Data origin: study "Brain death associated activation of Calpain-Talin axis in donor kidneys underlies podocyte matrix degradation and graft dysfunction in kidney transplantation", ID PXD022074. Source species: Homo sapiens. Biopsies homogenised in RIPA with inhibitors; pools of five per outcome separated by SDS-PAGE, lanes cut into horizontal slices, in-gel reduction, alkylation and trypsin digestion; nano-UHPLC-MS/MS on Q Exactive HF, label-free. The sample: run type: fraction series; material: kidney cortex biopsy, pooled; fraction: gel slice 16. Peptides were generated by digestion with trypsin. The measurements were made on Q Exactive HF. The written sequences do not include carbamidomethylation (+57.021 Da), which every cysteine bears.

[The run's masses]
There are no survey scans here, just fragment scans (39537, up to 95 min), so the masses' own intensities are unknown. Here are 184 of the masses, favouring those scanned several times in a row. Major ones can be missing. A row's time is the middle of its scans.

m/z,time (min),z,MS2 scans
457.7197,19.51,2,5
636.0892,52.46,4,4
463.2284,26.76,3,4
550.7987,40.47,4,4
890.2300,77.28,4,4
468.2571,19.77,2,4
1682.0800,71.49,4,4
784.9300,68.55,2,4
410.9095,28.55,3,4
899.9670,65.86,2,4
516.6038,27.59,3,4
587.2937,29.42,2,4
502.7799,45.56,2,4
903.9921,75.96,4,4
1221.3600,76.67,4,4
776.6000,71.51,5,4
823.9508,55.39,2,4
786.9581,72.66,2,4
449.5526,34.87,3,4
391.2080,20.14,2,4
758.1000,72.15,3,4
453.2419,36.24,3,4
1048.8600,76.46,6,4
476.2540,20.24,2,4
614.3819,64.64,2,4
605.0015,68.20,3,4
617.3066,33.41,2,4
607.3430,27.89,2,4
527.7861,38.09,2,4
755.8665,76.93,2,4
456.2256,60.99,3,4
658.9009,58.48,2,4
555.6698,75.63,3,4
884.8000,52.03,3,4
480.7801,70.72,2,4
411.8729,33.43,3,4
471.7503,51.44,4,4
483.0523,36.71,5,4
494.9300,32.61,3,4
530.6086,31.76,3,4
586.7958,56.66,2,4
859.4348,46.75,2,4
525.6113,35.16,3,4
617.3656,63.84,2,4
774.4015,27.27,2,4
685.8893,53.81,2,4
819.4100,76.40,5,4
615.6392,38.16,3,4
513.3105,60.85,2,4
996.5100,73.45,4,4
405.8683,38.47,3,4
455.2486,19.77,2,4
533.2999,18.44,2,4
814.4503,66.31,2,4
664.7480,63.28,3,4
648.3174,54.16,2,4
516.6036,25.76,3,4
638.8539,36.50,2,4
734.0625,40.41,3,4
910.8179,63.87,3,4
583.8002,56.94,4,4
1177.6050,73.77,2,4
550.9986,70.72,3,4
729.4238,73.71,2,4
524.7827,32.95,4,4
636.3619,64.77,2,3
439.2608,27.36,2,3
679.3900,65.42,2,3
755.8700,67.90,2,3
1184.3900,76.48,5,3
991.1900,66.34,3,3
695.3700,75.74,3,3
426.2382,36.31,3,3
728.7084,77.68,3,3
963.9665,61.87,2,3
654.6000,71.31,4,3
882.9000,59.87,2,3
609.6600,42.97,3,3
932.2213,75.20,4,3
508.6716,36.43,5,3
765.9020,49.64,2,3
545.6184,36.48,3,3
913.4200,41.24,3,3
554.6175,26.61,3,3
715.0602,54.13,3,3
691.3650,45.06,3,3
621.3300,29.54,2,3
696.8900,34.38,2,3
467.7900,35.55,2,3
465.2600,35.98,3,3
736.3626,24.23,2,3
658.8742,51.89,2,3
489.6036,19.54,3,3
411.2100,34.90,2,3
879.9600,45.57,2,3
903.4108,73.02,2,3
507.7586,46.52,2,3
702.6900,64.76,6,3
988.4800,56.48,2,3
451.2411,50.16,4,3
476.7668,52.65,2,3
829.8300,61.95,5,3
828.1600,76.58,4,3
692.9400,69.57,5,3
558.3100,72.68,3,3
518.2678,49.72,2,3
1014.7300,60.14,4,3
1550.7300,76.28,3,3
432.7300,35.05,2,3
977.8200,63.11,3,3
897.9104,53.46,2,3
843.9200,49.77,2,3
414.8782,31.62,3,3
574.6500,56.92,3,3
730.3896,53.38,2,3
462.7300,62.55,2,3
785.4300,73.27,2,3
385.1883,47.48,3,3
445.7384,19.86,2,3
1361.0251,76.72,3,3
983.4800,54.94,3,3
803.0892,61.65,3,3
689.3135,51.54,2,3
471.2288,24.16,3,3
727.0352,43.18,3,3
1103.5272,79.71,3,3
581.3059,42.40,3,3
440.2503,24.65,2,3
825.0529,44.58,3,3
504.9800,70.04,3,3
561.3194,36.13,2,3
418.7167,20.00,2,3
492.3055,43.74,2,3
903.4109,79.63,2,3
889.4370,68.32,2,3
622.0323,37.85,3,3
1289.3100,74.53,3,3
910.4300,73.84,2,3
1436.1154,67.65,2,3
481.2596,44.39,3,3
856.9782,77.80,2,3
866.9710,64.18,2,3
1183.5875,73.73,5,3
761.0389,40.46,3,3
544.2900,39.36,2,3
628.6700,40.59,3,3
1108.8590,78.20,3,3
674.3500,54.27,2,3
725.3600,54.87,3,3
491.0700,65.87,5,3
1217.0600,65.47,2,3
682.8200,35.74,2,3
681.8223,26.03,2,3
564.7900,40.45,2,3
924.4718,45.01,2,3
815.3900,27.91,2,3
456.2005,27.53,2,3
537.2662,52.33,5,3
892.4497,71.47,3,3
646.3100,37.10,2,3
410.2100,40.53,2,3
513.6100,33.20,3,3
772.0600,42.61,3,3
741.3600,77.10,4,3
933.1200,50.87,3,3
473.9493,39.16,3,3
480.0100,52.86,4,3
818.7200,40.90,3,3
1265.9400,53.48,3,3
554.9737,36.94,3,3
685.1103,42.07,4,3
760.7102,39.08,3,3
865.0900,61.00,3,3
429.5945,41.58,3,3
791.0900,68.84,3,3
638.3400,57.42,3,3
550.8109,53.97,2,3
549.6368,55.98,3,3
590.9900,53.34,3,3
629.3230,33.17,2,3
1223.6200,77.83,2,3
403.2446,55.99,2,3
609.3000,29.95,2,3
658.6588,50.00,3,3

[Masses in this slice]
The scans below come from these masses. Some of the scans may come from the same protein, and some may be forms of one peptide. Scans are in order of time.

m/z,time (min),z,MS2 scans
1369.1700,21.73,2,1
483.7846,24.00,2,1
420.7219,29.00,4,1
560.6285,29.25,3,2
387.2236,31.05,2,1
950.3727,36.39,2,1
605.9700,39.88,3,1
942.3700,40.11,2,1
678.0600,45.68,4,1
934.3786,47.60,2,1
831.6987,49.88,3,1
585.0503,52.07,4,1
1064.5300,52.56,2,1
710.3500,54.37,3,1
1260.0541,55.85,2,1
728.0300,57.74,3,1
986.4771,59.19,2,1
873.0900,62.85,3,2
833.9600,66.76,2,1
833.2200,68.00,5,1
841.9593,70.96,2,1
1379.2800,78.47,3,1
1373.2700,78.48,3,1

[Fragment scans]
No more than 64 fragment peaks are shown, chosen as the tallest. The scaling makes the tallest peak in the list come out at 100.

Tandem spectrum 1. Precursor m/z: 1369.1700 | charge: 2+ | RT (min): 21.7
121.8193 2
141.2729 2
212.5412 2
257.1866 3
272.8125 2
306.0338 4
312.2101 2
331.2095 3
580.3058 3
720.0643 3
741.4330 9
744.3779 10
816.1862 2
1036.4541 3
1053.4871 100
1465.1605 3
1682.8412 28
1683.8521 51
Matches: unassigned

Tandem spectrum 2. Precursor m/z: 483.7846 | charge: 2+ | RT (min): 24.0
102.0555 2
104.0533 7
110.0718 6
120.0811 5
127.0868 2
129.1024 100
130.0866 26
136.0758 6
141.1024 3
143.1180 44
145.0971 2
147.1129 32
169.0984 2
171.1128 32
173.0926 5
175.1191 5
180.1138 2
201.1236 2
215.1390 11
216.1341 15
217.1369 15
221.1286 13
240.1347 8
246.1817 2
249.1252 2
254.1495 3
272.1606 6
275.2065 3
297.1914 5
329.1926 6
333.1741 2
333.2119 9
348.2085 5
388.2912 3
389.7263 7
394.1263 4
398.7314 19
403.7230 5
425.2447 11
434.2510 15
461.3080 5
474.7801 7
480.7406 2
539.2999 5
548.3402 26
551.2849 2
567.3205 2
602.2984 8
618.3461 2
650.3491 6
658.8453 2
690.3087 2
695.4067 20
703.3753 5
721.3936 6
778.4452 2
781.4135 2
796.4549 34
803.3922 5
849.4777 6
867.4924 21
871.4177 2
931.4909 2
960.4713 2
Matches:
1) VATFSKSVK, probability 99%
From: Glycine N-acyltransferase-like protein 1 (GLYATL1, Q969I3)
Peak assignments: 120.0811 imm(F), 129.1024 y1-H2O, 130.0866 y1-NH3, 143.1180 a2, 145.0971 int AT-CO, 147.1129 y1, 171.1128 b2, 173.0926 int AT, 216.1341 int SK, 221.1286 int TF-CO, 246.1817 y2, 249.1252 int TF, 254.1495 b3-H2O, 272.1606 b3, 333.2119 y3, 348.2085 y6++, 389.7263 y7-H2O++, 398.7314 y7++, 425.2447 y8-H2O++, 434.2510 y8++, 461.3080 y4, 474.7801 precursor-H2O++, 548.3402 y5, 695.4067 y6, 703.3753 b7-H2O, 721.3936 b7, 778.4452 y7-H2O, 796.4549 y7, 849.4777 y8-H2O, 867.4924 y8

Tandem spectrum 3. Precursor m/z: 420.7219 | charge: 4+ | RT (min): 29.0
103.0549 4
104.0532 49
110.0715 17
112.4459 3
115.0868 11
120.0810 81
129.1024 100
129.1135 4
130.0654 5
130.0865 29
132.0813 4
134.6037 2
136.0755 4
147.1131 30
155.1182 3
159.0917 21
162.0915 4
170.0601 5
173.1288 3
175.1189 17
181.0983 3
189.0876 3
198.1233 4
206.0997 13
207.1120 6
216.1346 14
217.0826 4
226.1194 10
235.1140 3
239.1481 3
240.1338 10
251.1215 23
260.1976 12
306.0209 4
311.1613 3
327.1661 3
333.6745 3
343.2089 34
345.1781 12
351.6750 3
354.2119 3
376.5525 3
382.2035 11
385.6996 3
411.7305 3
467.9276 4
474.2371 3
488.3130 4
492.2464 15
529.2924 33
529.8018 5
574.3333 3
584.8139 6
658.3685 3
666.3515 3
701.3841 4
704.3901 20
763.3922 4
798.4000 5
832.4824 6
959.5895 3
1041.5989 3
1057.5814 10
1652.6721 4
Matches:
1) MFSKEPQKSEEVLK, probability 99%
From: Glycine N-acyltransferase-like protein 1 (GLYATL1, Q969I3)
Peak assignments: 104.0532 imm(M), 120.0810 imm(F), 129.1024 y1-H2O, 130.0865 y1-NH3, 147.1131 y1, 189.0876 int SE-CO, 198.1233 int PQ-CO, 216.1346 int SK, 217.0826 int SE, 226.1194 int PQ, 251.1215 a2, 260.1976 y2, 327.1661 int SKE-H2O, 345.1781 int SKE, 467.9276 y12+++, 474.2371 b12+++, 488.3130 y4, 492.2464 int FSKE, 529.2924 y9++, 584.8139 y10-H2O++, 701.3841 y12++, 704.3901 y6, 832.4824 y7, 1057.5814 y9

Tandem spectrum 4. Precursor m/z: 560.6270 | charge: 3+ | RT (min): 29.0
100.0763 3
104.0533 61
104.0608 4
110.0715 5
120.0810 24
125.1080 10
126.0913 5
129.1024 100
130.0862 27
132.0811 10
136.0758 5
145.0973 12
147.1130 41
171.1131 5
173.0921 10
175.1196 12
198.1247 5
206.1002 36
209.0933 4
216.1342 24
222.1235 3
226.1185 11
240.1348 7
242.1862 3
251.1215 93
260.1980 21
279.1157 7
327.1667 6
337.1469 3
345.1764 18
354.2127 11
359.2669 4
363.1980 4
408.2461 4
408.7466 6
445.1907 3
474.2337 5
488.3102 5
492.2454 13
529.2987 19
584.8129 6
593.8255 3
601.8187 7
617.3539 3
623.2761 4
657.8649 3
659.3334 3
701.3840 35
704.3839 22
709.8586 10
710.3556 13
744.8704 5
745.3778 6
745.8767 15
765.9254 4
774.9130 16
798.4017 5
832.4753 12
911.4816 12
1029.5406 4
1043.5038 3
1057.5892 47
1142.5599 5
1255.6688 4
Same neutral mass as scan 3, at another charge and at about the same time. The peaks in common include that scan's y1, y2, y4, y6, y7, y9, y9++ and y12++.
Matches:
1) MFSKEPQKSEEVLK, probability 99%
From: Glycine N-acyltransferase-like protein 1 (GLYATL1, Q969I3)
Peak assignments: 104.0533 imm(M), 120.0810 imm(F), 129.1024 y1-H2O, 130.0862 y1-NH3, 147.1130 y1, 198.1247 int PQ-CO, 216.1342 int SK, 226.1185 int PQ, 242.1862 y2-H2O, 251.1215 a2, 260.1980 y2, 279.1157 b2, 327.1667 int SKE-H2O, 345.1764 int SKE, 354.2127 int PQK, 359.2669 y3, 445.1907 int SEEV, 488.3102 y4, 492.2454 int FSKE, 529.2987 y9++, 584.8129 y10-H2O++, 593.8255 y10++, 617.3539 y5, 623.2761 b5, 657.8649 y11++, 701.3840 y12++, 704.3839 y6, 765.9254 y13-H2O++, 774.9130 y13++, 832.4753 y7, 1057.5892 y9

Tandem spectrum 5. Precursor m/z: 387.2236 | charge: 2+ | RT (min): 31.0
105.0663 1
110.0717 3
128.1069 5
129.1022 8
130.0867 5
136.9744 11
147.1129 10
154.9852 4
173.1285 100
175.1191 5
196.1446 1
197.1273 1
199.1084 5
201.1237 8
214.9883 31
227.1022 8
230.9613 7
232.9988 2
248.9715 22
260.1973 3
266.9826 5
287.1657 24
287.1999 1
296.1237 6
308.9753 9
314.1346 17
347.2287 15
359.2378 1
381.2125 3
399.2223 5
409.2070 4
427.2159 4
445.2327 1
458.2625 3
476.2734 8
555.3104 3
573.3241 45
Matches:
1) SIPESLK, probability 50%
2) SLPESLK, probability 50%
Leucine and isoleucine cannot be told apart here.
From: Glycine N-acyltransferase-like protein 1 (GLYATL1, Q969I3) (or a close relative)
Peak assignments for the leading candidate: 129.1022 y1-H2O, 130.0867 y1-NH3, 147.1129 y1, 173.1285 a2, 199.1084 int PE-CO, 201.1237 b2, 227.1022 int PE, 260.1973 y2, 287.1657 y5++, 296.1237 int PES-H2O, 314.1346 int PES, 347.2287 y3, 399.2223 a4, 409.2070 b4-H2O, 427.2159 b4, 458.2625 y4-H2O, 476.2734 y4, 555.3104 y5-H2O, 573.3241 y5

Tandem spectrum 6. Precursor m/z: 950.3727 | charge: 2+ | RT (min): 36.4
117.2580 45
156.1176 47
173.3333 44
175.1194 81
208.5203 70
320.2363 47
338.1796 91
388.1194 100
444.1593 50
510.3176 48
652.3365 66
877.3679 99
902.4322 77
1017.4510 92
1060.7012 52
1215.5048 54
Matches:
1) QEM(ox)TDDM(ox)DSYTNVYR, probability 90%
From: Glycine N-acyltransferase-like protein 1 (GLYATL1, Q969I3) (or a close relative)
Peak assignments: 175.1194 y1, 338.1796 y2, 388.1194 b3-NH3, 652.3365 y5, 902.4322 y7, 1017.4510 y8

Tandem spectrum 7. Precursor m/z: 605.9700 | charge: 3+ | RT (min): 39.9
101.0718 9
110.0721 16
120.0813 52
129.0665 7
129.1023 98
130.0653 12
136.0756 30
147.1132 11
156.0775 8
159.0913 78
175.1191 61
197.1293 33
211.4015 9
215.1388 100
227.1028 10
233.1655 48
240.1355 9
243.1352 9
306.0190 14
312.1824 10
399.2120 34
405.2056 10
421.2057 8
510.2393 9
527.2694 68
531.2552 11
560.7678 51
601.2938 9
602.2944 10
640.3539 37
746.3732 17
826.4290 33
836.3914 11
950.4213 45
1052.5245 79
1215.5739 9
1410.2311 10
Matches:
1) EITEKYPEWLQSHR, probability 99%
From: Peroxisomal biogenesis factor 19 (PEX19, P40855)
Peak assignments: 101.0718 imm(Q), 110.0721 imm(H), 136.0756 imm(Y), 159.0913 imm(W), 175.1191 y1, 215.1388 a2, 227.1028 int PE, 243.1352 b2, 312.1824 y2, 399.2120 y3, 405.2056 y6-NH3++, 421.2057 int EKY, 510.2393 y4-NH3, 527.2694 y4, 640.3539 y5, 746.3732 b6-H2O, 826.4290 y6, 1052.5245 y8, 1215.5739 y9

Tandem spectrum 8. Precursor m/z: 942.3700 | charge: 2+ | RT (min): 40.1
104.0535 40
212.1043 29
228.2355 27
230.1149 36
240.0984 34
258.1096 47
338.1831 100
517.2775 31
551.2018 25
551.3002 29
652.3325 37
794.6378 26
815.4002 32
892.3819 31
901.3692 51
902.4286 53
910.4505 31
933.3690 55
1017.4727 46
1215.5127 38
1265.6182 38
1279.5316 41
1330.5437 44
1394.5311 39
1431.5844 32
Compared with scan 6, this peptide measures about 16.01 Da lighter. The peaks in common include that scan's y2, y5, y7 and y8.
Matches:
1) QEMTDDM(ox)DSYTNVYR, probability 90%
From: Glycine N-acyltransferase-like protein 1 (GLYATL1, Q969I3) (or a close relative)
Peak assignments: 104.0535 imm(M), 230.1149 a2, 240.0984 b2-H2O, 258.1096 b2, 338.1831 y2, 551.3002 y4, 652.3325 y5, 815.4002 y6, 902.4286 y7, 933.3690 precursor-H2O++, 1017.4727 y8, 1279.5316 y10, 1394.5311 y11

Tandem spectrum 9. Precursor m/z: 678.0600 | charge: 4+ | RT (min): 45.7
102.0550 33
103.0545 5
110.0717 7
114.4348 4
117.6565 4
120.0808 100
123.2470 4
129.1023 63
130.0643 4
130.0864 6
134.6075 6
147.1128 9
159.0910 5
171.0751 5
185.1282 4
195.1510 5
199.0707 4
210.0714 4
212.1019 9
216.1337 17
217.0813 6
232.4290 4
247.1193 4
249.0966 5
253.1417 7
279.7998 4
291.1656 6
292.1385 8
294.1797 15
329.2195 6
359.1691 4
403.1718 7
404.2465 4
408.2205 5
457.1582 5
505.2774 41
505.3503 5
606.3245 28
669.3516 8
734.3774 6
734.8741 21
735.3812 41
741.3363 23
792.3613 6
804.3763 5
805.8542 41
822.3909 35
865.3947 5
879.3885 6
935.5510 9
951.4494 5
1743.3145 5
Matches:
1) SKLGSWAETGHPDDEFESETPNFK via the M+1 peak, probability 99%
From: Glycine N-acyltransferase-like protein 1 (GLYATL1, Q969I3)
Peak assignments: 102.0550 imm(E), 110.0717 imm(H), 120.0808 imm(F), 129.1023 y1-H2O, 130.0864 y1-NH3, 147.1128 y1, 159.0910 imm(W), 199.0707 int ES-H2O, 212.1019 int PN, 216.1337 b2, 217.0813 int ES, 253.1417 y4++, 292.1385 int GHP, 294.1797 y2, 329.2195 b3, 359.1691 int PNF, 408.2205 y3, 457.1582 int PDDE, 505.2774 y4, 606.3245 y5, 735.3812 y6, 741.3363 b14++, 804.3763 y7-H2O, 805.8542 b15++, 822.3909 y7, 879.3885 b16++, 951.4494 y8

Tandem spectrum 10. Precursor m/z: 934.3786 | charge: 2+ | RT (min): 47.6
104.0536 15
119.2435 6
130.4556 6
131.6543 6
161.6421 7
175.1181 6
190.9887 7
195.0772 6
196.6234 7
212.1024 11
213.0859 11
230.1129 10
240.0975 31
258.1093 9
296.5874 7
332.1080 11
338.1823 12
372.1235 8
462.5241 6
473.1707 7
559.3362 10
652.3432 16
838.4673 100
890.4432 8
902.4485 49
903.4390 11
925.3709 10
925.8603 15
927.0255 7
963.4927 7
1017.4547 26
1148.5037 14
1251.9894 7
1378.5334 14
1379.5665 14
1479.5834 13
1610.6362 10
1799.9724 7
Relative to scan 8, the neutral mass is about 15.98 Da lighter. The peaks in common include that scan's b2, y2, y5, y7 and y8. Moved by the same mass: scan 8's y11 to 1378.5334.
Matches:
1) QEMTDDMDSYTNVYR, probability 99%
From: Glycine N-acyltransferase-like protein 1 (GLYATL1, Q969I3) (or a close relative)
Peak assignments: 104.0536 imm(M), 175.1181 y1, 230.1129 a2, 240.0975 b2-H2O, 258.1093 b2, 332.1080 int TDD, 338.1823 y2, 372.1235 b3-NH3, 473.1707 b4-NH3, 652.3432 y5, 902.4485 y7, 925.3709 precursor-H2O++, 925.8603 precursor-NH3++, 1017.4547 y8, 1148.5037 y9, 1378.5334 y11, 1479.5834 y12, 1610.6362 y13

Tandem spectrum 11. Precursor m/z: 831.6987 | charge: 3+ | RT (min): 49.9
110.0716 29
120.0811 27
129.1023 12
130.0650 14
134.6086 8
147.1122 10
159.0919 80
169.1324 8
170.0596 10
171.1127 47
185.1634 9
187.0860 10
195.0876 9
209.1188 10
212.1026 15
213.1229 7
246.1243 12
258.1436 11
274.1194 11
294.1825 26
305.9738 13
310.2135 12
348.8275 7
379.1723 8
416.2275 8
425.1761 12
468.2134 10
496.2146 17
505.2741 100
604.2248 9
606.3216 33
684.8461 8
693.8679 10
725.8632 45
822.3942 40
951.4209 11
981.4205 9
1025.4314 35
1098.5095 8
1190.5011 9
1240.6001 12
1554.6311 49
Matches:
1) LGSWAETGHPDDEFESETPNFK, probability 99%
From: Glycine N-acyltransferase-like protein 1 (GLYATL1, Q969I3)
Peak assignments: 110.0716 imm(H), 120.0811 imm(F), 129.1023 y1-H2O, 147.1122 y1, 159.0919 imm(W), 171.1127 b2, 195.0876 int GH, 212.1026 int PN, 246.1243 int SW-CO, 258.1436 b3, 274.1194 int SW, 294.1825 y2, 425.1761 int ETGH, 505.2741 y4, 604.2248 int PDDEF, 606.3216 y5, 822.3942 y7, 1025.4314 y18++, 1098.5095 y9, 1190.5011 y21++

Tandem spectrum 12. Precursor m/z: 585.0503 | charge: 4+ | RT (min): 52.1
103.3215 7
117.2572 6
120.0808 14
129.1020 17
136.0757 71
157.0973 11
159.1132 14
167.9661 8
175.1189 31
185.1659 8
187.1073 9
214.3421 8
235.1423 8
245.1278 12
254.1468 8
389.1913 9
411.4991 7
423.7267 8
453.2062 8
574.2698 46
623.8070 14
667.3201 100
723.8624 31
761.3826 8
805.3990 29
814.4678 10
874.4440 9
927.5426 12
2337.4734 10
Matches:
1) QKNIPFYISVLEENEDSRR, probability 90%
From: Glycine N-acyltransferase-like protein 1 (GLYATL1, Q969I3)
Peak assignments: 120.0808 b2-H2O++, 136.0757 imm(Y), 159.1132 int SV-CO, 175.1189 y1, 187.1073 int SV, 245.1278 int PF, 453.2062 y7++, 574.2698 y9++, 623.8070 y10++, 667.3201 y11++, 723.8624 y12++, 805.3990 y13++, 874.4440 b7-NH3

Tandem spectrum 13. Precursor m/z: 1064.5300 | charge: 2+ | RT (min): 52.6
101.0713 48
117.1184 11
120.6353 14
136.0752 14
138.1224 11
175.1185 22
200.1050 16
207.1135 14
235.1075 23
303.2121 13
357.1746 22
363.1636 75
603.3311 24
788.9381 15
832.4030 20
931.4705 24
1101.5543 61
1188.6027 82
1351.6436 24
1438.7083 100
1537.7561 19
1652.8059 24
Matches:
1) YAQLDVSYSGLVNDNWKR, probability 99%
From: Glycine N-acyltransferase-like protein 1 (GLYATL1, Q969I3)
Peak assignments: 101.0713 imm(Q), 136.0752 imm(Y), 175.1185 y1, 207.1135 a2, 235.1075 b2, 303.2121 y2, 357.1746 int QLD, 363.1636 b3, 603.3311 y4, 832.4030 y6, 931.4705 y7, 1188.6027 y10, 1438.7083 y12, 1537.7561 y13, 1652.8059 y14

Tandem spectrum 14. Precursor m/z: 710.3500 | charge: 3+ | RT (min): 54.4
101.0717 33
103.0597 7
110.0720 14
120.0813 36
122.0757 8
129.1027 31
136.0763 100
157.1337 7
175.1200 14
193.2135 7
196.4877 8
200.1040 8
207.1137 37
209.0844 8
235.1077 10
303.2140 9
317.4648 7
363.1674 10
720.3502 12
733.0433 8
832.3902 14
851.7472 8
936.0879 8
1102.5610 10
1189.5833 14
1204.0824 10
Matches:
1) YAQLDVSYSGLVN(deam)DNWKR, probability 45%
2) YAQLDVSYSGLVNDN(deam)WKR, probability 40%
3) something else, probability 15%
Too few site-determining ions to place the modification firmly.
From: Glycine N-acyltransferase-like protein 1 (GLYATL1, Q969I3)
Peak assignments for the leading candidate: 101.0717 imm(Q), 136.0763 imm(Y), 175.1200 y1, 200.1040 int AQ, 207.1137 a2, 235.1077 b2, 303.2140 y2, 363.1674 b3, 720.3502 y12++, 1102.5610 y9, 1189.5833 y10

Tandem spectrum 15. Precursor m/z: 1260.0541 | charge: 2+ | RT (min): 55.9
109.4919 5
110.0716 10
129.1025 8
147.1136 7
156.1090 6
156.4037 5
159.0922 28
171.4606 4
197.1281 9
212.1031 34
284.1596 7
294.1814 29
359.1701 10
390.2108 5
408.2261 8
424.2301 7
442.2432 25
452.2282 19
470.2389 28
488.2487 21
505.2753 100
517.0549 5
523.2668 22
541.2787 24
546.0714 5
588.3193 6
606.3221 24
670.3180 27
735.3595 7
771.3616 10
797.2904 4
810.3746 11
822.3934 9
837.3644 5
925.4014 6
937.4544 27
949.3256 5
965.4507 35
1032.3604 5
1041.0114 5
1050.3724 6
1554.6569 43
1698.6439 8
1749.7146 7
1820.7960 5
Relative to scan 11, the neutral mass is about 26.02 Da heavier. Shared peaks include that scan's y1, y2, y4, y5 and y7. Shifted by that mass: scan 11's b2 to 197.1281, b3 to 284.1596.
Matches:
1) (+26)-LGSWAETGHPDDEFESETPNFK, probability 90%
From: Glycine N-acyltransferase-like protein 1 (GLYATL1, Q969I3)
Peak assignments: 110.0716 imm(H), 129.1025 y1-H2O, 147.1136 y1, 159.0922 imm(W), 197.1281 b2, 212.1031 int PN, 284.1596 b3, 294.1814 y2, 359.1701 int PNF, 390.2108 y3-H2O, 408.2261 y3, 442.2432 a4, 452.2282 b4-H2O, 470.2389 b4, 488.2487 y4-NH3, 505.2753 y4, 523.2668 b5-H2O, 541.2787 b5, 588.3193 y5-H2O, 606.3221 y5, 670.3180 b6, 735.3595 y6, 771.3616 b7, 810.3746 b8-H2O, 822.3934 y7, 837.3644 y14-H2O++, 925.4014 y16++, 937.4544 a9, 965.4507 b9, 1554.6569 y13

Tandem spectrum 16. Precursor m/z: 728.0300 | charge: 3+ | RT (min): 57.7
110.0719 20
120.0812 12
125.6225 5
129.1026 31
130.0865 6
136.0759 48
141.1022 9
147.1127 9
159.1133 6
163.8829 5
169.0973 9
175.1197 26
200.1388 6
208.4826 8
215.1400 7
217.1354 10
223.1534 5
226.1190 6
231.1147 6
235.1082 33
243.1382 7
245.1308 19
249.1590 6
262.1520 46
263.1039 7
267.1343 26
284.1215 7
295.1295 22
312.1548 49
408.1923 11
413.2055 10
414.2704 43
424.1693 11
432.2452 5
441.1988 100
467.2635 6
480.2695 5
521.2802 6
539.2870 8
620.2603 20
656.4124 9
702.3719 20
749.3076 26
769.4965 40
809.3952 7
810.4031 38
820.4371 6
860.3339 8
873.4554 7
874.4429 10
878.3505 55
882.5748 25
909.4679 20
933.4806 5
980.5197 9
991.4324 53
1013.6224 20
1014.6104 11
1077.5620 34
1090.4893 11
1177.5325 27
Matches:
1) QKNIPFYISVLEENEDSR via the M+1 peak, probability 70%
2) QKN(deam)IPFYISVLEENEDSR, probability 15%
Either deamidation, or the instrument picked a heavier isotope.
From: Glycine N-acyltransferase-like protein 1 (GLYATL1, Q969I3)
Peak assignments for the leading candidate: 120.0812 imm(F), 136.0759 imm(Y), 175.1197 y1, 262.1520 y2, 408.1923 int PFY, 467.2635 b4-NH3, 521.2802 int IPFY, 620.2603 y5, 749.3076 y6, 860.3339 y7-H2O, 873.4554 b7-H2O, 874.4429 b7-NH3, 878.3505 y7, 991.4324 y8, 1090.4893 y9, 1177.5325 y10

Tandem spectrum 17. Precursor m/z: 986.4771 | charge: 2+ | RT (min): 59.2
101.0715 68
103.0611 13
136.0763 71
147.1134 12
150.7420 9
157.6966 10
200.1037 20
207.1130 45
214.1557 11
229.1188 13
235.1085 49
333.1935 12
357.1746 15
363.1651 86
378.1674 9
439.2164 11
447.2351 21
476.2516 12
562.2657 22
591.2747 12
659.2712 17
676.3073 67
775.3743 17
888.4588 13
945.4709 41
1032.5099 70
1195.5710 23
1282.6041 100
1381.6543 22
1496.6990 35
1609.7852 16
Relative to scan 13, the neutral mass is about 156.11 Da lighter. Recurring here: that scan's b2 and b3. Shifted by that mass: scan 13's y4 to 447.2351 (y3 here), y6 to 676.3073 (y5 here), y7 to 775.3743 (y6 here), y10 to 1032.5099 (y9 here), y12 to 1282.6041 (y11 here).
Matches:
1) YAQLDVSYSGLVNDNWK, probability 99%
From: Glycine N-acyltransferase-like protein 1 (GLYATL1, Q969I3)
Peak assignments: 101.0715 imm(Q), 136.0763 imm(Y), 147.1134 y1, 200.1037 int AQ, 207.1130 a2, 229.1188 int LD, 235.1085 b2, 333.1935 y2, 357.1746 int QLD, 363.1651 b3, 447.2351 y3, 476.2516 b4, 562.2657 y4, 591.2747 b5, 659.2712 y5-NH3, 676.3073 y5, 775.3743 y6, 888.4588 y7, 945.4709 y8, 1032.5099 y9, 1195.5710 y10, 1282.6041 y11, 1381.6543 y12, 1496.6990 y13, 1609.7852 y14

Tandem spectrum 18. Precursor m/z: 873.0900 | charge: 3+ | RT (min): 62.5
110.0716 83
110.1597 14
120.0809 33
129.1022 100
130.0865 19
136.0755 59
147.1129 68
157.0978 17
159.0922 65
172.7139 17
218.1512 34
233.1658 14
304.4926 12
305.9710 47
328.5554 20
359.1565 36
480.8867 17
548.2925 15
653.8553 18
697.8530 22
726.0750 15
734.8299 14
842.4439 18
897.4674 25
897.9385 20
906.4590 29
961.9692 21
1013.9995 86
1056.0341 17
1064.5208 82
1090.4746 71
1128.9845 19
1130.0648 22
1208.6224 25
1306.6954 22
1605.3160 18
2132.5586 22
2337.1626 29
Matches:
1) VGSDMTSQQEFTSCLKETLSGLAK, probability 90%
From: Peroxisomal biogenesis factor 19 (PEX19, P40855)
Peak assignments: 120.0809 imm(F), 129.1022 a2, 130.0865 y1-NH3, 147.1129 y1, 157.0978 b2, 218.1512 y2, 359.1565 b4, 653.8553 y12++, 842.4439 y15++, 897.4674 y16-H2O++, 897.9385 y16-NH3++, 906.4590 y16++, 961.9692 y17-NH3++, 1013.9995 y18++, 1056.0341 y19-NH3++, 1064.5208 y19++, 1130.0648 y20++, 1306.6954 y12

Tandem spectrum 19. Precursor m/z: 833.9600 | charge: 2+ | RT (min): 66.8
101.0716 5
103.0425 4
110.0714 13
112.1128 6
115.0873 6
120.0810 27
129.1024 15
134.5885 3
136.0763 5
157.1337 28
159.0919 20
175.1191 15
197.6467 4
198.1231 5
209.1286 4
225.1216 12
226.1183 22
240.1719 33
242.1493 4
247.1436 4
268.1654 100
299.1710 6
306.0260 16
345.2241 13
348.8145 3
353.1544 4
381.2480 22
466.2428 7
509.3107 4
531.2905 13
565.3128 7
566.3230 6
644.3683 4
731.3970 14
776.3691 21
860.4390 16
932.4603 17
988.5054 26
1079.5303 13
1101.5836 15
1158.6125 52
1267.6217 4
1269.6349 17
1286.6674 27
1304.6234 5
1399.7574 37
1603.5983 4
Matches:
1) (+26)-LQIQGLQESLGEGIR, probability 80%
2) something else, probability 20%
From: Glycine N-acyltransferase-like protein 1 (GLYATL1, Q969I3), if the peptide is right
Peak assignments: 101.0716 imm(Q), 112.1128 a1, 175.1191 y1, 240.1719 a2, 242.1493 int QI, 268.1654 b2, 299.1710 int IQG, 345.2241 y3, 381.2480 b3, 509.3107 b4, 531.2905 y5, 566.3230 b5, 644.3683 y6, 731.3970 y7, 860.4390 y8, 988.5054 y9, 1101.5836 y10, 1158.6125 y11, 1269.6349 y12-NH3, 1286.6674 y12, 1399.7574 y13

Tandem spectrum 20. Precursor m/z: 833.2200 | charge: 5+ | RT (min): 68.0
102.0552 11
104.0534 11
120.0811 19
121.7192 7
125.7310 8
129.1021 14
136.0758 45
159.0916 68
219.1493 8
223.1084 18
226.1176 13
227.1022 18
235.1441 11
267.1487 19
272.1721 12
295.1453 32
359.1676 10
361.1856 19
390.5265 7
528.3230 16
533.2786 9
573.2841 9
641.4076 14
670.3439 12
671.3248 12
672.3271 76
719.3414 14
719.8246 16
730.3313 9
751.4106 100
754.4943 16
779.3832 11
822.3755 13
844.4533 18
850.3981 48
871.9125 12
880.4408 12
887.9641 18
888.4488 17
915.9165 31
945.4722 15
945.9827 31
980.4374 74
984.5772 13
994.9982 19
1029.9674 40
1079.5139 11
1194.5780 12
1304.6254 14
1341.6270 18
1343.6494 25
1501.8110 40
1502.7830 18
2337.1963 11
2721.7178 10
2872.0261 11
Matches:
1) VYGSVYHINHGNPFNMEVLVDSWPEYQMVIIRPQK via the M+2 peak, probability 90%
From: Glycine N-acyltransferase-like protein 1 (GLYATL1, Q969I3)
Peak assignments: 102.0552 imm(E), 104.0534 imm(M), 120.0811 imm(F), 129.1021 y1-H2O, 136.0758 imm(Y), 159.0916 imm(W), 226.1176 int PQ, 227.1022 int PE, 235.1441 a2, 359.1676 int NPF, 528.3230 y4, 641.4076 y5, 671.3248 b12++, 751.4106 y12++, 754.4943 y6, 844.4533 y13++, 850.3981 b15++, 887.9641 y14++, 915.9165 b16++, 945.4722 y15++, 980.4374 b17++, 1029.9674 b18++, 1341.6270 b12, 1501.8110 y12

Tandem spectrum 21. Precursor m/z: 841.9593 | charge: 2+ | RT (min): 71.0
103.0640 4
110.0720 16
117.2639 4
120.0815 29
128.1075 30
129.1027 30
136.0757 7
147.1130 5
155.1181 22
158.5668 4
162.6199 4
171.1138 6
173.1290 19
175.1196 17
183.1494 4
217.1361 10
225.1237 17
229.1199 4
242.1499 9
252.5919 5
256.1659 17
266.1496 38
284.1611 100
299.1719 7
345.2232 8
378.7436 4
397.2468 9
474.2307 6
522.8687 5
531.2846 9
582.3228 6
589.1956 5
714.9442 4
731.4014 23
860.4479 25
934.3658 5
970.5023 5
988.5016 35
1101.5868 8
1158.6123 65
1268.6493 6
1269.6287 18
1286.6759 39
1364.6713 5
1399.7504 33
Matches:
1) (ac)-LQIQGLQESLGEGIR, probability 85%
2) something else, probability 15%
From: Glycine N-acyltransferase-like protein 1 (GLYATL1, Q969I3)
Peak assignments: 128.1075 a1, 171.1138 int GL, 175.1196 y1, 242.1499 int QI, 256.1659 a2, 266.1496 b2-H2O, 284.1611 b2, 299.1719 int IQG, 345.2232 y3, 397.2468 b3, 531.2846 y5, 582.3228 b5, 731.4014 y7, 860.4479 y8, 970.5023 y9-H2O, 988.5016 y9, 1101.5868 y10, 1158.6123 y11, 1268.6493 y12-H2O, 1269.6287 y12-NH3, 1286.6759 y12, 1399.7504 y13

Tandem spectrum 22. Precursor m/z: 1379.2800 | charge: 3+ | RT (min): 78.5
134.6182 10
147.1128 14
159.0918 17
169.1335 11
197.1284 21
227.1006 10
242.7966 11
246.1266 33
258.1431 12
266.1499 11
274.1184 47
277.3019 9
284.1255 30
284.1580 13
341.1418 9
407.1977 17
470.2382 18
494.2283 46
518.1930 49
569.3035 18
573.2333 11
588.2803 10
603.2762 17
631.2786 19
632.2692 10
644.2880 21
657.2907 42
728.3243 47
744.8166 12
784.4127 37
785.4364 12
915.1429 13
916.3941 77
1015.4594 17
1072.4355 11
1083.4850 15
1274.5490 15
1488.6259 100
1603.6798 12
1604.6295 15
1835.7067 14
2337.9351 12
Matches:
1) CIEDLPAACM(ox)LGPEGVPVSWVTMDPSCEVGMAYSMEK via the M+3 peak, probability 30%
2) CIEDLPAACMLGPEGVPVSW(ox)VTMDPSCEVGMAYSMEK via the M+3 peak, probability 30%
3) CIEDLPAACMLGPEGVPVSWVTM(ox)DPSCEVGMAYSMEK via the M+3 peak, probability 25%
4) something else, probability 15%
Too few site-determining ions to place the modification firmly.
From: Glycine N-acyltransferase-like protein 1 (GLYATL1, Q969I3)
Peak assignments for the leading candidate: 147.1128 y1, 159.0918 imm(W), 169.1335 int VP-CO, 197.1284 int VP, 227.1006 int PE, 246.1266 a2, 258.1431 y2-H2O, 274.1184 b2, 284.1255 int GPE, 407.1977 y3, 470.2382 int PVSW, 494.2283 y4, 518.1930 b4, 573.2333 int PSCEV, 631.2786 b5, 657.2907 y5, 728.3243 b6, 744.8166 y13++, 916.3941 y8, 1015.4594 y9, 1488.6259 y13, 1835.7067 y16

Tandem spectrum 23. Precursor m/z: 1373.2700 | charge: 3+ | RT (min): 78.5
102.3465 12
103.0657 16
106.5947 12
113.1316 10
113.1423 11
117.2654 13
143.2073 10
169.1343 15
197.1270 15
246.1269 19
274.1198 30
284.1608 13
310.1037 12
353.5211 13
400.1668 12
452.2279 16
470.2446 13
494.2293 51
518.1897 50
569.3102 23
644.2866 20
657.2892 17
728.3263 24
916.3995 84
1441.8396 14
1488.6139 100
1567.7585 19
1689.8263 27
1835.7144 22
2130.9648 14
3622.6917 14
Matches:
1) CIEDLPAACMLGPEGVPVSWVTMDPSCEVGMAYSMEK via the M+1 peak, probability 60%
2) something else, probability 40%
From: Glycine N-acyltransferase-like protein 1 (GLYATL1, Q969I3), if the peptide is right
Peak assignments: 169.1343 int VP-CO, 197.1270 int VP, 246.1269 a2, 274.1198 b2, 284.1608 int PVS, 400.1668 int PAAC, 494.2293 y4, 518.1897 b4, 569.3102 int PVSWV, 644.2866 int PAACML, 657.2892 y5, 728.3263 b6, 916.3995 y8, 1488.6139 y13, 1835.7144 y16

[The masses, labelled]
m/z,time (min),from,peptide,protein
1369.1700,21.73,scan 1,unknown,-
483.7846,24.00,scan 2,VATFSKSVK,GLYATL1
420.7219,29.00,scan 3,MFSKEPQKSEEVLK,GLYATL1
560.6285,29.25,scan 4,MFSKEPQKSEEVLK,GLYATL1
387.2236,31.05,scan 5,SIPESLK (I or L uncertain),GLYATL1 (or a close relative)
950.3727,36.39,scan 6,QEM(ox)TDDM(ox)DSYTNVYR,GLYATL1 (or a close relative)
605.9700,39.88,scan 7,EITEKYPEWLQSHR,PEX19
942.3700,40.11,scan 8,QEMTDDM(ox)DSYTNVYR,GLYATL1 (or a close relative)
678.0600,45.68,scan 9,SKLGSWAETGHPDDEFESETPNFK via the M+1 peak,GLYATL1
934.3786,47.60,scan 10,QEMTDDMDSYTNVYR,GLYATL1 (or a close relative)
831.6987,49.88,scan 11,LGSWAETGHPDDEFESETPNFK,GLYATL1
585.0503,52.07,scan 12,QKNIPFYISVLEENEDSRR,GLYATL1
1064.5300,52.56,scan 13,YAQLDVSYSGLVNDNWKR,GLYATL1
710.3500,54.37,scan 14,YAQLDVSYSGLVN(deam)DNWKR (site uncertain),GLYATL1
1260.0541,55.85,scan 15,(+26)-LGSWAETGHPDDEFESETPNFK,GLYATL1
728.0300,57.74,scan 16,QKNIPFYISVLEENEDSR via the M+1 peak (uncertain),GLYATL1
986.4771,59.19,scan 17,YAQLDVSYSGLVNDNWK,GLYATL1
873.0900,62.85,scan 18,VGSDMTSQQEFTSCLKETLSGLAK,PEX19
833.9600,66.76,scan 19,(+26)-LQIQGLQESLGEGIR (uncertain),"GLYATL1, if the peptide is right"
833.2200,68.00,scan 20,VYGSVYHINHGNPFNMEVLVDSWPEYQMVIIRPQK via the M+2 peak,GLYATL1
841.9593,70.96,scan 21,(ac)-LQIQGLQESLGEGIR,GLYATL1
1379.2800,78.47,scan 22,CIEDLPAACM(ox)LGPEGVPVSWVTMDPSCEVGMAYSMEK via the M+3 peak (site uncertain),GLYATL1
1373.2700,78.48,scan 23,CIEDLPAACMLGPEGVPVSWVTMDPSCEVGMAYSMEK via the M+1 peak (uncertain),"GLYATL1, if the peptide is right"

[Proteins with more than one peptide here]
- Scans 2, 3, 4, 5, 6, 8, 9, 10, 11, 12, 13, 14, 15, 16, 17, 20, 21 and 22: 13 peptides of Glycine N-acyltransferase-like protein 1 (GLYATL1, Q969I3). These scans cover residues 20-90, 101-124, 147-188, 201-237 and 257-275 of its 302 residues. 2 of the peptides could also come from a close relative. Scans 19 and 23 may belong here too.
- Scans 7 and 18: 2 peptides of Peroxisomal biogenesis factor 19 (PEX19, P40855). These scans cover residues 115-138 and 194-207 of its 299 residues.